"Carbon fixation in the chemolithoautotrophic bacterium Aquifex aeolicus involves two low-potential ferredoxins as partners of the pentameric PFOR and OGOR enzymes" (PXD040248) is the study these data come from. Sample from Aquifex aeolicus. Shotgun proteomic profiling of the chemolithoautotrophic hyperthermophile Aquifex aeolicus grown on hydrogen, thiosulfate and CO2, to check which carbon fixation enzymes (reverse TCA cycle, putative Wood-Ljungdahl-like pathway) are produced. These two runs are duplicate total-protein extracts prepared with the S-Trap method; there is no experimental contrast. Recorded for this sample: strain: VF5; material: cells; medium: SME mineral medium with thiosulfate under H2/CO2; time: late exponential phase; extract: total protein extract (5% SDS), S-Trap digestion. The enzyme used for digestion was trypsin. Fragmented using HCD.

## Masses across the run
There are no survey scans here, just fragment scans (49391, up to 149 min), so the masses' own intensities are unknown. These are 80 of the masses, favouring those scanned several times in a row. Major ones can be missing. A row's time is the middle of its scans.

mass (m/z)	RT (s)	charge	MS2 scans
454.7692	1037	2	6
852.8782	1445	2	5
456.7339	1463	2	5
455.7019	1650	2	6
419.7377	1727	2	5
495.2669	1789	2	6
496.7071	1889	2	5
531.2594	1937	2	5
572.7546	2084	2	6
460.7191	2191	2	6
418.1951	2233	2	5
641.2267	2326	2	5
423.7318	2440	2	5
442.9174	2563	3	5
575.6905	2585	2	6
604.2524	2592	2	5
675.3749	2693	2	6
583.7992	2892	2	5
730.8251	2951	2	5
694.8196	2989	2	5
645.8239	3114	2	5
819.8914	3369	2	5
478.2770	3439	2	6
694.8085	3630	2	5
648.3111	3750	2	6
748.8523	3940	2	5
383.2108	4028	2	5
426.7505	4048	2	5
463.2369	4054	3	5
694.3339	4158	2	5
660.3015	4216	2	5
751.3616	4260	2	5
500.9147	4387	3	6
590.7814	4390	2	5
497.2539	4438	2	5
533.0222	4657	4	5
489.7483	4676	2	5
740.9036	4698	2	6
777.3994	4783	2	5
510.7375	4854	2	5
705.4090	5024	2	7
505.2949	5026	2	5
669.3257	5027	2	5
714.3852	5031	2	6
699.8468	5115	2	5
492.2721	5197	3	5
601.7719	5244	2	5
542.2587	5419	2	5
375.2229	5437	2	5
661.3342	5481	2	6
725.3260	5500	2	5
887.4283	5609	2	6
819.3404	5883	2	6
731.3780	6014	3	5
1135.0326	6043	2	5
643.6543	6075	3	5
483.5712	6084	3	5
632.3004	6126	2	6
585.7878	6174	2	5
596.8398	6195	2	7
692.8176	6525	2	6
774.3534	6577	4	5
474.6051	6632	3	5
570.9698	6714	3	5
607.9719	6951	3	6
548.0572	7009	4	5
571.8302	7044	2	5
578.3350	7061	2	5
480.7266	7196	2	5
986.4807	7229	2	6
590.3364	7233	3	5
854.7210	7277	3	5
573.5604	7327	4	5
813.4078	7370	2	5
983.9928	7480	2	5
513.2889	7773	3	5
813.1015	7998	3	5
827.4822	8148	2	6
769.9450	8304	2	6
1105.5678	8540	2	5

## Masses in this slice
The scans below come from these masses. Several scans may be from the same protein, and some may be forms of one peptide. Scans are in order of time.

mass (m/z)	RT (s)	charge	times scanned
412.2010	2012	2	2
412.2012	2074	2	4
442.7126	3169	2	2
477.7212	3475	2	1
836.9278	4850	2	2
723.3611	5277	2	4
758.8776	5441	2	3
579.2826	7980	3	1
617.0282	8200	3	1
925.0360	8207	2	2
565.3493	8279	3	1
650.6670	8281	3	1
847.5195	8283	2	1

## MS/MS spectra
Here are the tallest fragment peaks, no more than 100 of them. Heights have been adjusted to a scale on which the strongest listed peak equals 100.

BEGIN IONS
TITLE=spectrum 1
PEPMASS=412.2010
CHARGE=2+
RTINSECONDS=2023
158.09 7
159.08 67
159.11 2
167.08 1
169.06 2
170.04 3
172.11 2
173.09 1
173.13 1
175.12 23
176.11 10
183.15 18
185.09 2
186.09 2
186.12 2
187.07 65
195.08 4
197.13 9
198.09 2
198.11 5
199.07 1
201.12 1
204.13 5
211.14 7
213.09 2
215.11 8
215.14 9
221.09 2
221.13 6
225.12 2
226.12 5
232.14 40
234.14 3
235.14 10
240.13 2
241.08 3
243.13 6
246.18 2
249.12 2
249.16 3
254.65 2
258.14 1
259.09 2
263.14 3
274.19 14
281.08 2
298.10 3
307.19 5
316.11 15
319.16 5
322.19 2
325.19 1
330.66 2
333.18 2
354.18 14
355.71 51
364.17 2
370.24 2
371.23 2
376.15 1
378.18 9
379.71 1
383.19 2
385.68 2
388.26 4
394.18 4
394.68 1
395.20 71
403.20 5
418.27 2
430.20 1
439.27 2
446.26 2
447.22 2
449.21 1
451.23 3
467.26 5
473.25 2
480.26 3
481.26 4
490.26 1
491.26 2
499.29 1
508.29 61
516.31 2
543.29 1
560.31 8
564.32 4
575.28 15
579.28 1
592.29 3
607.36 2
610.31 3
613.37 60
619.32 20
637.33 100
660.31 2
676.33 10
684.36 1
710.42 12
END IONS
Annotation:
175.12: y1
232.14: y2
395.20: y3
508.29: y4
254.65: y4++
637.33: y5
187.07: b2
316.11: b3
158.09: y1-NH3
215.11: y2-NH3
378.18: y3-NH3
491.26: y4-NH3
619.32: y5-H2O
169.06: b2-H2O
298.10: b3-H2O
159.08: a2
403.20: precursor-H2O++
215.14: EL-CO internal
221.09: YG internal
225.12: EL-H2O internal
241.08: EE-H2O internal
243.13: EL internal
259.09: EE internal
Sequence: GEELYGR
Chance of being right: 98%
Protein: D-3-phosphoglycerate dehydrogenase (serA, O67741)

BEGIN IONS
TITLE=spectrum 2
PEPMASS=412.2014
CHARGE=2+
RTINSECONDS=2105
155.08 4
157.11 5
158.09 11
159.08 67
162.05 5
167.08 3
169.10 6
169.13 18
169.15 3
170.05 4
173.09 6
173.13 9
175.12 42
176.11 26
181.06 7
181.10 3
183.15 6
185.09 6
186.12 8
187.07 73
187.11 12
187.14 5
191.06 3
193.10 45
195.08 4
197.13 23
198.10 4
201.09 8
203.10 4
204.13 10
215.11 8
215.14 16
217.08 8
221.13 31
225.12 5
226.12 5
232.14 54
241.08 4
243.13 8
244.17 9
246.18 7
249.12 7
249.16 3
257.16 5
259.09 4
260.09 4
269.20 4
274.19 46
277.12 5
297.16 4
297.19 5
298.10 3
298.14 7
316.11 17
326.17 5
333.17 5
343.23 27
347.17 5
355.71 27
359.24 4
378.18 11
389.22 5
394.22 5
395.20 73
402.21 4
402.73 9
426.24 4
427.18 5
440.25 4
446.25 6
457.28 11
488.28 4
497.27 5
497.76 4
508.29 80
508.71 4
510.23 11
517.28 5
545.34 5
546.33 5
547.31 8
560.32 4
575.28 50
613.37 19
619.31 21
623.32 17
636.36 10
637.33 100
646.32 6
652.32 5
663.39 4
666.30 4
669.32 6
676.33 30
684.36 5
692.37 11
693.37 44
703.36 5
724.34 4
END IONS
Same precursor as scan 1. The peaks in common include that scan's b2, b3, y1, y2, y3, y4 and y5.
Annotation:
175.12: y1
232.14: y2
395.20: y3
508.29: y4
637.33: y5
187.07: b2
316.11: b3
157.11: y1-H2O
158.09: y1-NH3
215.11: y2-NH3
378.18: y3-NH3
619.31: y5-H2O
298.10: b3-H2O
159.08: a2
215.14: EL-CO internal
225.12: EL-H2O internal
241.08: EE-H2O internal
243.13: EL internal
259.09: EE internal
Sequence: GEELYGR
Chance of being right: 98%
Protein: D-3-phosphoglycerate dehydrogenase (serA, O67741)

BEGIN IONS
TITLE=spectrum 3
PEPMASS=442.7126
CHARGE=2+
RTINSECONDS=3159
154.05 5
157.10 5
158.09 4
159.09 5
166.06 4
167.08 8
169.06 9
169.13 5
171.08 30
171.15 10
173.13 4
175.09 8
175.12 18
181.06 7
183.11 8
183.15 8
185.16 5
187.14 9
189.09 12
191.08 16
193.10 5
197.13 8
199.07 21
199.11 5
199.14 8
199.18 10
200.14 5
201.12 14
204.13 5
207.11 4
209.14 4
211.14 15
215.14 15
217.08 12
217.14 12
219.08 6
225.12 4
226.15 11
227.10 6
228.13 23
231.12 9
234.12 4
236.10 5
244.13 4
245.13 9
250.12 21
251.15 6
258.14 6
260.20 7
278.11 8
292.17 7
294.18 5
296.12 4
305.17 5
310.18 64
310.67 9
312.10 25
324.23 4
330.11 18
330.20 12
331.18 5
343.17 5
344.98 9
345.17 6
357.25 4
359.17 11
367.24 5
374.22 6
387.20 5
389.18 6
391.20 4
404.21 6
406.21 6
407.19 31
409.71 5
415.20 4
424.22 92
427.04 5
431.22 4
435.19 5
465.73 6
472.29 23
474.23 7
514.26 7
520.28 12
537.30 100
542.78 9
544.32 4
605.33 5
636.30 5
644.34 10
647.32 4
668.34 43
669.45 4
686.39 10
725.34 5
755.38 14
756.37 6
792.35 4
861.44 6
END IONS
Annotation:
310.18: y2
424.22: y3
537.30: y4
668.34: y5
755.38: y6
217.08: b2
292.17: y2-H2O
406.21: y3-H2O
407.19: y3-NH3
520.28: y4-NH3
199.07: b2-H2O
330.11: b3-H2O
189.09: a2
359.17: MLN internal
391.20: LNY internal
Sequence: ESMLNYK
Chance of being right: 99%
Protein: D-3-phosphoglycerate dehydrogenase (serA, O67741)

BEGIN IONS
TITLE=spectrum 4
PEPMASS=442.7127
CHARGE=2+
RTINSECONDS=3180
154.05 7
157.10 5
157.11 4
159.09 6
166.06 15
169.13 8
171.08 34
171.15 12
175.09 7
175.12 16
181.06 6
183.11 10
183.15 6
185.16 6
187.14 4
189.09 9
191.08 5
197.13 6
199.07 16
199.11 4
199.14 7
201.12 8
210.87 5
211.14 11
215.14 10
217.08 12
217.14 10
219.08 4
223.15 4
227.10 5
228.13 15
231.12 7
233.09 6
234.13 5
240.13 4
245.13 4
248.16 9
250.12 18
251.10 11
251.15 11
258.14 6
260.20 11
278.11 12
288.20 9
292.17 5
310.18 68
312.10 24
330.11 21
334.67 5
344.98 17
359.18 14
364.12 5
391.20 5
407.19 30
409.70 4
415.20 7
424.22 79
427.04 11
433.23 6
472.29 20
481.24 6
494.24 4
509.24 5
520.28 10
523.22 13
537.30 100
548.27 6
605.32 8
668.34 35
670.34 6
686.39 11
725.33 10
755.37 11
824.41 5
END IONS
Same precursor as scan 3 and at about the same time. Shared peaks include scan 3's b2, y2, y3, y4, y5 and y6.
Annotation:
310.18: y2
424.22: y3
537.30: y4
668.34: y5
334.67: y5++
755.37: y6
217.08: b2
292.17: y2-H2O
407.19: y3-NH3
520.28: y4-NH3
199.07: b2-H2O
330.11: b3-H2O
189.09: a2
217.14: ML-CO internal
228.13: LN internal
245.13: ML internal
250.12: NY-CO internal
278.11: NY internal
359.18: MLN internal
Sequence: ESMLNYK
Chance of being right: 99%
Protein: D-3-phosphoglycerate dehydrogenase (serA, O67741)

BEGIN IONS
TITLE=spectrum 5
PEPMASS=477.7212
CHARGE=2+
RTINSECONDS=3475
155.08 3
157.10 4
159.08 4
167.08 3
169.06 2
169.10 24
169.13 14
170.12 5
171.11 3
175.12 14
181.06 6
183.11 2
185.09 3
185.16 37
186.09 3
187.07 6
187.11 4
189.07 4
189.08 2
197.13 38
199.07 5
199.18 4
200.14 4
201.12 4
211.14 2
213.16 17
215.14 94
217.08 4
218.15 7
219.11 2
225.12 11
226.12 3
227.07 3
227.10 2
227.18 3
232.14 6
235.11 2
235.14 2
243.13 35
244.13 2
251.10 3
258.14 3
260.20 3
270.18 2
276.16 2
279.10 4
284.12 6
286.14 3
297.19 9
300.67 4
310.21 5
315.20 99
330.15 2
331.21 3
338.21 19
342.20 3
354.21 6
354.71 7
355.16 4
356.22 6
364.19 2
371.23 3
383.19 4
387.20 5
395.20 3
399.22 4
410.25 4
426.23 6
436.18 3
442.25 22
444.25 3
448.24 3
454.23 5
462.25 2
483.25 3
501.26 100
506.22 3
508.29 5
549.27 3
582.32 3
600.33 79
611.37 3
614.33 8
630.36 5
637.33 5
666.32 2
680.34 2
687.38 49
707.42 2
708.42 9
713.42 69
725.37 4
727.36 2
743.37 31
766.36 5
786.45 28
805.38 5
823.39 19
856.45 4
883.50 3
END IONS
Relative to scan 2, the neutral mass is about 131.04 Da heavier. Recurring here: that scan's y1, y2, y3, y4 and y5.
Annotation:
175.12: y1
232.14: y2
395.20: y3
508.29: y4
637.33: y5
766.36: y6
823.39: y7
189.07: b2
805.38: y7-H2O
Sequence: MGEELYGR
Chance of being right: 90%
Protein: D-3-phosphoglycerate dehydrogenase (serA, O67741)

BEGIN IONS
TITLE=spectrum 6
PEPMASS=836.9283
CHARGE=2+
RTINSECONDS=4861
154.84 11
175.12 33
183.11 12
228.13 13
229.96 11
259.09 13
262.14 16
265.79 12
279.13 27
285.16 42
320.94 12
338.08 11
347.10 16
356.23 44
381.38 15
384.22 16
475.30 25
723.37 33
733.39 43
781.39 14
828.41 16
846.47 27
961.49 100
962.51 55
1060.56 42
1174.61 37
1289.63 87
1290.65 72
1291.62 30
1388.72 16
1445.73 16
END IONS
Annotation:
175.12: y1
475.30: y4
733.39: y6
846.47: y7
961.49: y8
1060.56: y9
1174.61: y10
1289.63: y11
1388.72: y12
1445.73: y13
723.37: y13++
228.13: b3
285.16: b4
384.22: b5
356.23: a5
828.41: precursor-NH3++
259.09: EE internal
Sequence: AGVGVDNVDIEEATKR
Chance of being right: 99%
Protein: D-3-phosphoglycerate dehydrogenase (serA, O67741)

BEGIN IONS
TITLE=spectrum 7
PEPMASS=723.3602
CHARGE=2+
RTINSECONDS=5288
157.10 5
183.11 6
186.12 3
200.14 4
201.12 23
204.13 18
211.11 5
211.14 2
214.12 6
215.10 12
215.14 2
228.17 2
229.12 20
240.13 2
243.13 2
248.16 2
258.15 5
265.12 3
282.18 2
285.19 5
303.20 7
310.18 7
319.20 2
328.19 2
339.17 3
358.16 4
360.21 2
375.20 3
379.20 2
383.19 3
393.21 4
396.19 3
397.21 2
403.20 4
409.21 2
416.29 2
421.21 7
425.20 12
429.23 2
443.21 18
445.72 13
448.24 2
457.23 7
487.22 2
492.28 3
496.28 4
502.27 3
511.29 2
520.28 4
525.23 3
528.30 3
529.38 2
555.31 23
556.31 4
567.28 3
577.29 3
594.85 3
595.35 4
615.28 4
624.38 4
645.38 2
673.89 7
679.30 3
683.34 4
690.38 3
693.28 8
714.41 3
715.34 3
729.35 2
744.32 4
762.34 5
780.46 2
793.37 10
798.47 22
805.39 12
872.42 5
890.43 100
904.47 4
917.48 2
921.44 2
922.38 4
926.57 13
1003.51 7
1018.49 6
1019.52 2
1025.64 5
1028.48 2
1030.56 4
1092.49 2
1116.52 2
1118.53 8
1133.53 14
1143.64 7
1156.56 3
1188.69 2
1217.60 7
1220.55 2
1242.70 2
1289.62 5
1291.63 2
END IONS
Annotation:
248.16: y2
319.20: y3
448.24: y4
577.29: y5
690.38: y6
805.39: y7
403.20: y7++
904.47: y8
1018.49: y9
1133.53: y10
567.28: y10++
1289.62: y12
157.10: b2
214.12: b3
1116.52: y10-NH3
525.23: b6-NH3
186.12: a3
Sequence: GVGVDNVDIEEATK
Chance of being right: 90%
Protein: D-3-phosphoglycerate dehydrogenase (serA, O67741)

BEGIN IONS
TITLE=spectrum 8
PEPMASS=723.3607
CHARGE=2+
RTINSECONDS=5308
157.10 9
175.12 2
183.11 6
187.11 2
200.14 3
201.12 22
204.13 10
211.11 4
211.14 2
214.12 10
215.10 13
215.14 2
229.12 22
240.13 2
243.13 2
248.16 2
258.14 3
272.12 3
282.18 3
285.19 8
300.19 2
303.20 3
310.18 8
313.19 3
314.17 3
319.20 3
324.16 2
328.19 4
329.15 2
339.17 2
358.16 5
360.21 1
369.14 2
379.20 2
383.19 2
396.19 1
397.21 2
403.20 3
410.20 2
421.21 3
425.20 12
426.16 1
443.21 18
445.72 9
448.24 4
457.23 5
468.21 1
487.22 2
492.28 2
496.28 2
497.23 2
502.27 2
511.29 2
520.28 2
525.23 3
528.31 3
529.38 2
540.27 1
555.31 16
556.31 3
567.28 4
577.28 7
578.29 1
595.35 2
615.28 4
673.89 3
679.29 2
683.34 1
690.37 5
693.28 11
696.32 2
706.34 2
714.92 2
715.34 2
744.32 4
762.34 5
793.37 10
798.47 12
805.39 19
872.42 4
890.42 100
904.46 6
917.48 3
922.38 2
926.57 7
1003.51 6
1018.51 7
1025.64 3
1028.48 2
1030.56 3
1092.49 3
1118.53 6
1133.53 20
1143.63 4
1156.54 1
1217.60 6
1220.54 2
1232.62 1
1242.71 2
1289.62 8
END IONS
The same precursor as scan 7 and at about the same time. Shared peaks include that scan's y6, y7, y7++, y8, y9, y10, y10++ and y12.
Annotation:
248.16: y2
319.20: y3
448.24: y4
577.28: y5
690.37: y6
805.39: y7
403.20: y7++
904.46: y8
1018.51: y9
1133.53: y10
567.28: y10++
1232.62: y11
1289.62: y12
157.10: b2
214.12: b3
313.19: b4
410.20: b5-H2O
525.23: b6-NH3
285.19: a4
272.12: GVD internal
328.19: VDI internal
329.15: VDN internal
358.16: DIE internal
443.21: IEEA internal
457.23: VDIE internal
Sequence: GVGVDNVDIEEATK
Chance of being right: 99%
Protein: D-3-phosphoglycerate dehydrogenase (serA, O67741)

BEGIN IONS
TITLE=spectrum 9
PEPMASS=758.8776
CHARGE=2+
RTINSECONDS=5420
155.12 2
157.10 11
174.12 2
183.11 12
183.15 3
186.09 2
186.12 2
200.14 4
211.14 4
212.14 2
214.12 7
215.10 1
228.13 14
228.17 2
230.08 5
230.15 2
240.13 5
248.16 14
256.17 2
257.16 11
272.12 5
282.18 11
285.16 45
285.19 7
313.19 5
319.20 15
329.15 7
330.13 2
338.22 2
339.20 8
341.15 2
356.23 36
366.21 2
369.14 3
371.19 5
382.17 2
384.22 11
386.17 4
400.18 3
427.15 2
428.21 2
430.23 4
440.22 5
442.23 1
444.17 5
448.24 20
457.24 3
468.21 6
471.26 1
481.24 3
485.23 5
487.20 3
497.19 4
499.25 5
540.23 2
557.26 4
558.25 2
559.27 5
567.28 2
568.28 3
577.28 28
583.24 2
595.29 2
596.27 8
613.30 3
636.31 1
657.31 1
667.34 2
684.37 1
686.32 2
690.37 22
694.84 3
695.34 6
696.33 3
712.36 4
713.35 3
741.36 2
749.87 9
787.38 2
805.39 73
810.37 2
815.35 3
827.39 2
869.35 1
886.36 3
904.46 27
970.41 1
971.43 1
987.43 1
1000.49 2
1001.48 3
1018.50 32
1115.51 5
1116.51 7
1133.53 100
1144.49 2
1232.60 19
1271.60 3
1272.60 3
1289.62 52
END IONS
Relative to scan 8, this peptide measures about 71.03 Da heavier. The peaks in common include scan 8's y5, y6, y7, y8, y9, y10, y11 and y12. Shifted by that mass: that scan's b2 to 228.13 (b3 here), b3 to 285.16 (b4 here), b4 to 384.22 (b5 here).
Annotation:
248.16: y2
319.20: y3
448.24: y4
577.28: y5
690.37: y6
805.39: y7
904.46: y8
1018.50: y9
1133.53: y10
1232.60: y11
1289.62: y12
694.84: y13++
228.13: b3
285.16: b4
384.22: b5
499.25: b6
613.30: b7
712.36: b8
827.39: b9
230.15: y2-H2O
430.23: y4-H2O
559.27: y5-H2O
787.38: y7-H2O
1000.49: y9-H2O
1001.48: y9-NH3
1115.51: y10-H2O
1116.51: y10-NH3
1271.60: y12-H2O
1272.60: y12-NH3
636.31: y12-H2O++
366.21: b5-H2O
481.24: b6-H2O
595.29: b7-H2O
596.27: b7-NH3
695.34: b8-NH3
200.14: a3
257.16: a4
356.23: a5
471.26: a6
684.37: a8
749.87: precursor-H2O++
157.10: GV internal
186.12: NV-CO internal
214.12: NV internal
215.10: VD internal
230.08: DN internal
256.17: VGV internal
272.12: GVD internal
313.19: GVGV internal
329.15: VDN internal
330.13: EEA internal
371.19: VGVD internal
386.17: GVDN internal
428.21: VDNV internal
442.23: NVDI internal
444.17: DNVD internal
487.20: DIEE internal
Sequence: AGVGVDNVDIEEATK
Chance of being right: 99%
Protein: D-3-phosphoglycerate dehydrogenase (serA, O67741)

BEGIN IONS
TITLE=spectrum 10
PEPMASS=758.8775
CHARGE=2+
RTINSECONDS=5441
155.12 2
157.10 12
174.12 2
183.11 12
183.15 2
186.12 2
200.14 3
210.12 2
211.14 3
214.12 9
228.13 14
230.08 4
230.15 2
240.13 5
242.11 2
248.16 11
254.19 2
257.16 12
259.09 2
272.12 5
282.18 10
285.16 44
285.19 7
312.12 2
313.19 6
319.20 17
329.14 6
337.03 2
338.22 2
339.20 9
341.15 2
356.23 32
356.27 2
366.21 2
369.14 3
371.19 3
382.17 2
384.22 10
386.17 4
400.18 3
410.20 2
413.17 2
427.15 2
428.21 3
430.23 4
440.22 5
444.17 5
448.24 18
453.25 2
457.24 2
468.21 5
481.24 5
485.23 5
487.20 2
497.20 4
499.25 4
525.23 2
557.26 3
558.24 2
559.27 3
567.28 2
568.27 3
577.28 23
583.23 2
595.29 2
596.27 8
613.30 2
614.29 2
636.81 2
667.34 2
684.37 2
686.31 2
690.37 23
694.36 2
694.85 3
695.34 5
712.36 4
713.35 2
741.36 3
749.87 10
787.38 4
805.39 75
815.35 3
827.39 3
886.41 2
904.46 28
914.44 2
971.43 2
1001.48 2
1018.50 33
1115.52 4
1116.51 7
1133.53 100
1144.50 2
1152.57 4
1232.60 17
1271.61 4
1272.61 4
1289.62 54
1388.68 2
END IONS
Same precursor as scan 9 and at about the same time. Recurring here: that scan's y6, y7, y8, y9, y10, y11, y12 and y13++.
Annotation:
248.16: y2
319.20: y3
448.24: y4
577.28: y5
690.37: y6
805.39: y7
904.46: y8
1018.50: y9
1133.53: y10
1232.60: y11
1289.62: y12
1388.68: y13
694.85: y13++
228.13: b3
285.16: b4
384.22: b5
499.25: b6
613.30: b7
712.36: b8
827.39: b9
230.15: y2-H2O
430.23: y4-H2O
559.27: y5-H2O
787.38: y7-H2O
1001.48: y9-NH3
1115.52: y10-H2O
1116.51: y10-NH3
1271.61: y12-H2O
636.81: y12-NH3++
210.12: b3-H2O
366.21: b5-H2O
481.24: b6-H2O
595.29: b7-H2O
596.27: b7-NH3
694.36: b8-H2O
200.14: a3
257.16: a4
356.23: a5
684.37: a8
749.87: precursor-H2O++
157.10: GV internal
186.12: NV-CO internal
214.12: NV internal
230.08: DN internal
259.09: EE internal
272.12: GVD internal
313.19: GVGV internal
329.14: VDN internal
371.19: VGVD internal
386.17: GVDN internal
428.21: VDNV internal
444.17: DNVD internal
487.20: DIEE internal
1272.61: y12-H2O isotope
Sequence: AGVGVDNVDIEEATK
Chance of being right: 99%
Protein: D-3-phosphoglycerate dehydrogenase (serA, O67741)

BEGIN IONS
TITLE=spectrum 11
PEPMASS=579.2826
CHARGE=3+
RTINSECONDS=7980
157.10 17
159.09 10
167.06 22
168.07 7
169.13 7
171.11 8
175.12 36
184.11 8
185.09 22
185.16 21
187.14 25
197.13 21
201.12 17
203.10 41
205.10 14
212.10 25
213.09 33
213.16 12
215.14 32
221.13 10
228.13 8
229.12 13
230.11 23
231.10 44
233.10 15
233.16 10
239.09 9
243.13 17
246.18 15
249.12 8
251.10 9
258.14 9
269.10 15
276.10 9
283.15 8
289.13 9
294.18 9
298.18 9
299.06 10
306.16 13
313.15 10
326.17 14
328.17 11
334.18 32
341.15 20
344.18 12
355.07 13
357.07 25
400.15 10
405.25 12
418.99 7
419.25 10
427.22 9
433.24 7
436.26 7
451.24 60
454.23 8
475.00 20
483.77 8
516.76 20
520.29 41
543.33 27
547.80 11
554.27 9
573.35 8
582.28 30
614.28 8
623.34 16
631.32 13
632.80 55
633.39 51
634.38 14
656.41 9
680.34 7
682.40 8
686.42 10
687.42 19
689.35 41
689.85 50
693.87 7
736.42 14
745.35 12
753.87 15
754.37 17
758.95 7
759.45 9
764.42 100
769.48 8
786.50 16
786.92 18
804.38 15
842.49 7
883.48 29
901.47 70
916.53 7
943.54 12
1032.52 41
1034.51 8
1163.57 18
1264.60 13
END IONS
Annotation:
175.12: y1
306.16: y2
419.25: y3
520.29: y4
764.42: y6
901.47: y7
451.24: y7++
1032.52: y8
516.76: y8++
582.28: y9++
1264.60: y10
632.80: y10++
689.35: y11++
753.87: y12++
230.11: b3
289.13: y2-NH3
680.34: y11-H2O++
745.35: y12-NH3++
212.10: b3-H2O
341.15: b4-H2O
454.23: b5-H2O
326.17: TEL-H2O internal
344.18: TEL internal
400.15: MMH internal
689.85: y11++ isotope
754.37: y12++ isotope
Sequence: GATELTMMHMLTIMR
Chance of being right: 99%
Protein: D-3-phosphoglycerate dehydrogenase (serA, O67741)

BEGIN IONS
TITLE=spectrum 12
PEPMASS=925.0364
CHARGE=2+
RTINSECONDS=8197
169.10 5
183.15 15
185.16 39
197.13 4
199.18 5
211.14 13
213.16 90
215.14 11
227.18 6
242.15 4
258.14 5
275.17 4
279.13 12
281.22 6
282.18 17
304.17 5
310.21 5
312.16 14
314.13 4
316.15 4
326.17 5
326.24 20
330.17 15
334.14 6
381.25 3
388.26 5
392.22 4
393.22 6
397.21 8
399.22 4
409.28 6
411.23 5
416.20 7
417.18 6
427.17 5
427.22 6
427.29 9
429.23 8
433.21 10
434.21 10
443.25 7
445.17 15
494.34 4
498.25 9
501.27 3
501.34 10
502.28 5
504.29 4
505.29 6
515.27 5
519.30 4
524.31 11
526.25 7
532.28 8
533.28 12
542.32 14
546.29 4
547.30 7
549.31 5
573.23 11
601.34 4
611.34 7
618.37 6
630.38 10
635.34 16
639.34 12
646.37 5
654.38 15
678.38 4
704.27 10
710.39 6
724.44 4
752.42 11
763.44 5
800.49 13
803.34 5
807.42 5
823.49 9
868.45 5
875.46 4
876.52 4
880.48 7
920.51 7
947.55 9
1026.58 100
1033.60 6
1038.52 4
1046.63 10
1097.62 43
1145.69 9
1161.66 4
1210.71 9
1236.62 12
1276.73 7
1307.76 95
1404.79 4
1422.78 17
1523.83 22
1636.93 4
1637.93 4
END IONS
Annotation:
275.17: y2
388.26: y3
501.34: y4
630.38: y5
800.49: y7
1026.58: y9
1097.62: y10
549.31: y10++
1210.71: y11
1307.76: y12
654.38: y12++
1422.78: y13
1523.83: y14
1636.93: y15
213.16: b2
326.24: b3
427.29: b4
542.32: b5
823.49: b8
258.14: y2-NH3
505.29: y9-NH3++
409.28: b4-H2O
524.31: b5-H2O
185.16: a2
169.10: AP internal
183.15: PI-CO internal
197.13: IT-H2O internal
199.18: LI-CO internal
211.14: PI internal
215.14: IT internal
227.18: LI internal
242.15: LQ internal
282.18: PIA internal
312.16: ITD-H2O internal
314.13: TDP internal
326.17: DPI internal
330.17: ITD internal
397.21: DPIA internal
411.23: IAPE internal
427.22: ITDP internal
443.25: LITD internal
526.25: PEGIE internal
639.34: PEGIEL internal
1637.93: y15 isotope
Sequence: VLITDPIAPEGIELLQK
Chance of being right: 99%
Protein: D-3-phosphoglycerate dehydrogenase (serA, O67741)

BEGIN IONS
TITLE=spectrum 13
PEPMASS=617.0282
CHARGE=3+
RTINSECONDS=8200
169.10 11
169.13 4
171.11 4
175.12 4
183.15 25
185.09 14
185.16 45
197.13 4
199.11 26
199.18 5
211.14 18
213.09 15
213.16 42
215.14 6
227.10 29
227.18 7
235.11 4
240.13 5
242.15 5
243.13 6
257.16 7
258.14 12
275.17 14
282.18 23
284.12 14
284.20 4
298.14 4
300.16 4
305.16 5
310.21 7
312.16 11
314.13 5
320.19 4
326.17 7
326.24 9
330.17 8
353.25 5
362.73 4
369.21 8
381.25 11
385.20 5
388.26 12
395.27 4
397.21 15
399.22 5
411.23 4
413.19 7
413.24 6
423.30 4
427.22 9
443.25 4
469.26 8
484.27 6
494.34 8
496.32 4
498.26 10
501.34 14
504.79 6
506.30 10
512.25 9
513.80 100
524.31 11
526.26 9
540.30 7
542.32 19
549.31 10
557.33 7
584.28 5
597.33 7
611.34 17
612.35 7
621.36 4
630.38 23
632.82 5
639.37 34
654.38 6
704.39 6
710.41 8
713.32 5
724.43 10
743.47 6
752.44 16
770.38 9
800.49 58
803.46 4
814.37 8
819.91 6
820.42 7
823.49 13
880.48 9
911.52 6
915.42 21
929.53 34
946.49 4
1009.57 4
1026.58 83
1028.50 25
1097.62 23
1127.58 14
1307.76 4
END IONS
The same neutral mass as scan 12, in a different charge state and at about the same time. Shared peaks include scan 12's y4, y5, y7, y9, y10, y10++, y12 and y12++.
Annotation:
275.17: y2
388.26: y3
501.34: y4
630.38: y5
743.47: y6
800.49: y7
929.53: y8
1026.58: y9
513.80: y9++
1097.62: y10
549.31: y10++
1307.76: y12
654.38: y12++
213.16: b2
326.24: b3
542.32: b5
639.37: b6
823.49: b8
257.16: y2-H2O
258.14: y2-NH3
911.52: y8-H2O
1009.57: y9-NH3
504.79: y9-H2O++
540.30: y10-H2O++
524.31: b5-H2O
621.36: b6-H2O
185.16: a2
169.10: AP internal
171.11: GI internal
183.15: PI-CO internal
185.09: DP-CO internal
197.13: IT-H2O internal
199.11: PE-CO internal
199.18: LI-CO internal
211.14: PI internal
213.09: DP internal
215.14: IT internal
227.10: PE internal
227.18: LI internal
242.15: LQ internal
243.13: IE internal
282.18: PIA internal
284.12: PEG internal
298.14: APE internal
300.16: EGI internal
312.16: ITD-H2O internal
314.13: TDP internal
326.17: DPI internal
330.17: ITD internal
397.21: DPIA internal
413.24: GIEL internal
427.22: ITDP internal
443.25: LITD internal
Sequence: VLITDPIAPEGIELLQK
Chance of being right: 99%
Protein: D-3-phosphoglycerate dehydrogenase (serA, O67741)

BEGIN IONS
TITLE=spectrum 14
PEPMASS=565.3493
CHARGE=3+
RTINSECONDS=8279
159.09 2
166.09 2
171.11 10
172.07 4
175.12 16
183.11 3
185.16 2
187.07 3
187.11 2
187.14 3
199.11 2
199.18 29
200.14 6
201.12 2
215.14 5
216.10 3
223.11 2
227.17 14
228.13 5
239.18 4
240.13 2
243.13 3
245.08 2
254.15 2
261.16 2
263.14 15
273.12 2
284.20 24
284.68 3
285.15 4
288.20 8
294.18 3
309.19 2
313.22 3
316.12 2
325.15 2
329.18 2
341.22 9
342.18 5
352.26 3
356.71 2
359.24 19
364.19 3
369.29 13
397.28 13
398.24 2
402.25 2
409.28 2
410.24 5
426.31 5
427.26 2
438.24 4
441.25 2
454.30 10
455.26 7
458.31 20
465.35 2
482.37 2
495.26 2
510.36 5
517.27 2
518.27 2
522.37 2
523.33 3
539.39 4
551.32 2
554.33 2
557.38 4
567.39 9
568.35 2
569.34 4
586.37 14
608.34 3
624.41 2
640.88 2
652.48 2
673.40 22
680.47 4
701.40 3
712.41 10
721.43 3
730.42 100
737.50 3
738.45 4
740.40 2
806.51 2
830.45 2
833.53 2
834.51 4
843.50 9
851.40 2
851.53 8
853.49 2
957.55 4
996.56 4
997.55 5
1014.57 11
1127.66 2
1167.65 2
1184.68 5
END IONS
Annotation:
175.12: y1
288.20: y2
359.24: y3
458.31: y4
586.37: y5
673.40: y6
730.42: y7
843.50: y8
957.55: y9
1014.57: y10
1127.66: y11
1184.68: y12
227.17: b2
284.20: b3
397.28: b4
510.36: b5
567.39: b6
680.47: b7
737.50: b8
851.53: b9
569.34: y5-NH3
712.41: y7-H2O
356.71: y7-H2O++
996.56: y10-H2O
997.55: y10-NH3
1167.65: y12-NH3
833.53: b9-H2O
834.51: b9-NH3
199.18: a2
369.29: a4
482.37: a5
539.39: a6
652.48: a7
171.11: LG internal
172.07: GN internal
200.14: NI-CO internal
216.10: SQ internal
228.13: NI internal
273.12: GSQ internal
285.15: LGN internal
341.22: GIIG internal
342.18: GLGN internal
398.24: LGNI internal
Sequence: ILGIIGLGNIGSQVAIR
Chance of being right: 99%
Protein: D-3-phosphoglycerate dehydrogenase (serA, O67741)

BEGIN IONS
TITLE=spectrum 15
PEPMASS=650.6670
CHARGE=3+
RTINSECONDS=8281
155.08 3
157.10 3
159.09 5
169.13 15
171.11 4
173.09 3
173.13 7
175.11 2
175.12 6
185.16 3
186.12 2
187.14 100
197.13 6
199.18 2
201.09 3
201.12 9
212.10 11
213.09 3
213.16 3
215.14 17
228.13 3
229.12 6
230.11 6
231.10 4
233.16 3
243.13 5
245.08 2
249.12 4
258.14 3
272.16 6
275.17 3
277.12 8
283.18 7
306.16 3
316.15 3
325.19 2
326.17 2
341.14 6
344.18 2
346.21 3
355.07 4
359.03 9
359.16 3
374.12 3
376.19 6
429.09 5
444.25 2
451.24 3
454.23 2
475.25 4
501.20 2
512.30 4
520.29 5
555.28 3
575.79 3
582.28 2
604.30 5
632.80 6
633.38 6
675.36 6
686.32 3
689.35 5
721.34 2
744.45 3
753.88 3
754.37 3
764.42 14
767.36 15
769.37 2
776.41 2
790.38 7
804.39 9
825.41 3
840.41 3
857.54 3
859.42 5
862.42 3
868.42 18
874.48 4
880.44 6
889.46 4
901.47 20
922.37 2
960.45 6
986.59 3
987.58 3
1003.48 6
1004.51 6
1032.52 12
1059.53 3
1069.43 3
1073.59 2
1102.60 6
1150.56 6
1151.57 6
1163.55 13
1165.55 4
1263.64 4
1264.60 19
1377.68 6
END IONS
Relative to scan 11, this peptide measures about 214.15 Da heavier. Shared peaks include scan 11's y7, y7++, y8, y9++, y10, y10++, y11++ and y12++.
Annotation:
175.12: y1
306.16: y2
520.29: y4
633.38: y5
764.42: y6
901.47: y7
451.24: y7++
1032.52: y8
1163.55: y9
582.28: y9++
1264.60: y10
632.80: y10++
1377.68: y11
689.35: y11++
753.88: y12++
804.39: y13++
868.42: y15++
215.14: b2
272.16: b3
444.25: b5
859.42: y15-H2O++
197.13: b2-H2O
325.19: b4-H2O
555.28: b6-H2O
187.14: a2
155.08: AT-H2O internal
171.11: IG internal
173.09: AT internal
212.10: GAT-H2O internal
213.09: TE-H2O internal
230.11: GAT internal
231.10: TE internal
243.13: EL internal
326.17: TEL-H2O internal
344.18: TEL internal
359.16: GATE internal
501.20: TMMH internal
754.37: y12++ isotope
Sequence: TIGATELTMMHMLTIMR
Chance of being right: 90%
Protein: D-3-phosphoglycerate dehydrogenase (serA, O67741)

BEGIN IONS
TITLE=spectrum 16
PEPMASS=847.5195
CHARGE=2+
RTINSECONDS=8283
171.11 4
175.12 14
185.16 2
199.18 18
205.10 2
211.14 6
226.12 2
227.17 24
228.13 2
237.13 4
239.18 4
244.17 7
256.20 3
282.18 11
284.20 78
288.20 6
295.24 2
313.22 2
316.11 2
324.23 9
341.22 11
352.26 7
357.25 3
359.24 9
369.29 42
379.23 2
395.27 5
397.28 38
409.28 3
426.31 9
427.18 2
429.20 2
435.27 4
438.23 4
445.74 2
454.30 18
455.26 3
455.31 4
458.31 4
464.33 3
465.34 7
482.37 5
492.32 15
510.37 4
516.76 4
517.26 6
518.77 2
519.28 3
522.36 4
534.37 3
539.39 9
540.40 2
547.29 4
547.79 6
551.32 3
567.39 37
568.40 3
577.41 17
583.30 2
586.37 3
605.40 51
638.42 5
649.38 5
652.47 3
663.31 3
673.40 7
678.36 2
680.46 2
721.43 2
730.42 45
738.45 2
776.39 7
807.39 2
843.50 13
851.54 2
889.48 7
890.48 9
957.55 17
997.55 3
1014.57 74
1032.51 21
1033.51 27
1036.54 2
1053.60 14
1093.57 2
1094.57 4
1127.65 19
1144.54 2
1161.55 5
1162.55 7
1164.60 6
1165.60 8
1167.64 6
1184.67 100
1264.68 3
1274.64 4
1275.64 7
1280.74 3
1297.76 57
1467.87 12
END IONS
The same neutral mass as scan 14, in a different charge state and at about the same time. The peaks in common include scan 14's y5, y6, y7, y8, y9, y10, y11 and y12.
Annotation:
175.12: y1
288.20: y2
359.24: y3
458.31: y4
586.37: y5
673.40: y6
730.42: y7
843.50: y8
957.55: y9
1014.57: y10
1127.65: y11
1184.67: y12
1297.76: y13
649.38: y13++
1467.87: y15
227.17: b2
284.20: b3
397.28: b4
510.37: b5
567.39: b6
851.54: b9
997.55: y10-NH3
1167.64: y12-NH3
1280.74: y13-NH3
199.18: a2
256.20: a3
369.29: a4
482.37: a5
539.39: a6
171.11: LG internal
228.13: NI internal
341.22: GIIG internal
Sequence: ILGIIGLGNIGSQVAIR
Chance of being right: 99%
Protein: D-3-phosphoglycerate dehydrogenase (serA, O67741)
Another precursor seems to contribute: VHPEAEIIFGAVLEPQEQDFIR/3 at m/z 846.44, with b2 237.13, y3 435.27, b6 663.31, y5 678.36, b7 776.39, y6 807.39, b8 889.48, y8 1032.51, b9 1036.54, b10 1093.57, y9 1161.55, b11 1164.60, y10 1274.64

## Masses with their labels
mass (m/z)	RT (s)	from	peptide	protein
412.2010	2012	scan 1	GEELYGR	serA
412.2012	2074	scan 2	GEELYGR	serA
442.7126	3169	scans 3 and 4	ESMLNYK	serA
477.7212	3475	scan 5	MGEELYGR	serA
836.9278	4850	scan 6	AGVGVDNVDIEEATKR	serA
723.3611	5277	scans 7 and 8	GVGVDNVDIEEATK	serA
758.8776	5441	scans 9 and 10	AGVGVDNVDIEEATK	serA
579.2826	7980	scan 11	GATELTMMHMLTIMR	serA
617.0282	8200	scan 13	VLITDPIAPEGIELLQK	serA
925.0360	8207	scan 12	VLITDPIAPEGIELLQK	serA
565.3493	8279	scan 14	ILGIIGLGNIGSQVAIR	serA
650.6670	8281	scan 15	TIGATELTMMHMLTIMR	serA
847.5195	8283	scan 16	ILGIIGLGNIGSQVAIR	serA

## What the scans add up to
- Scans 1, 2, 3, 4, 5, 6, 7, 8, 9, 10, 11, 12, 13, 14, 15 and 16: 10 peptides of D-3-phosphoglycerate dehydrogenase (serA, O67741). These scans cover residues 4-20, 72-87, 99-115, 122-128 and 135-159 of its 533 residues.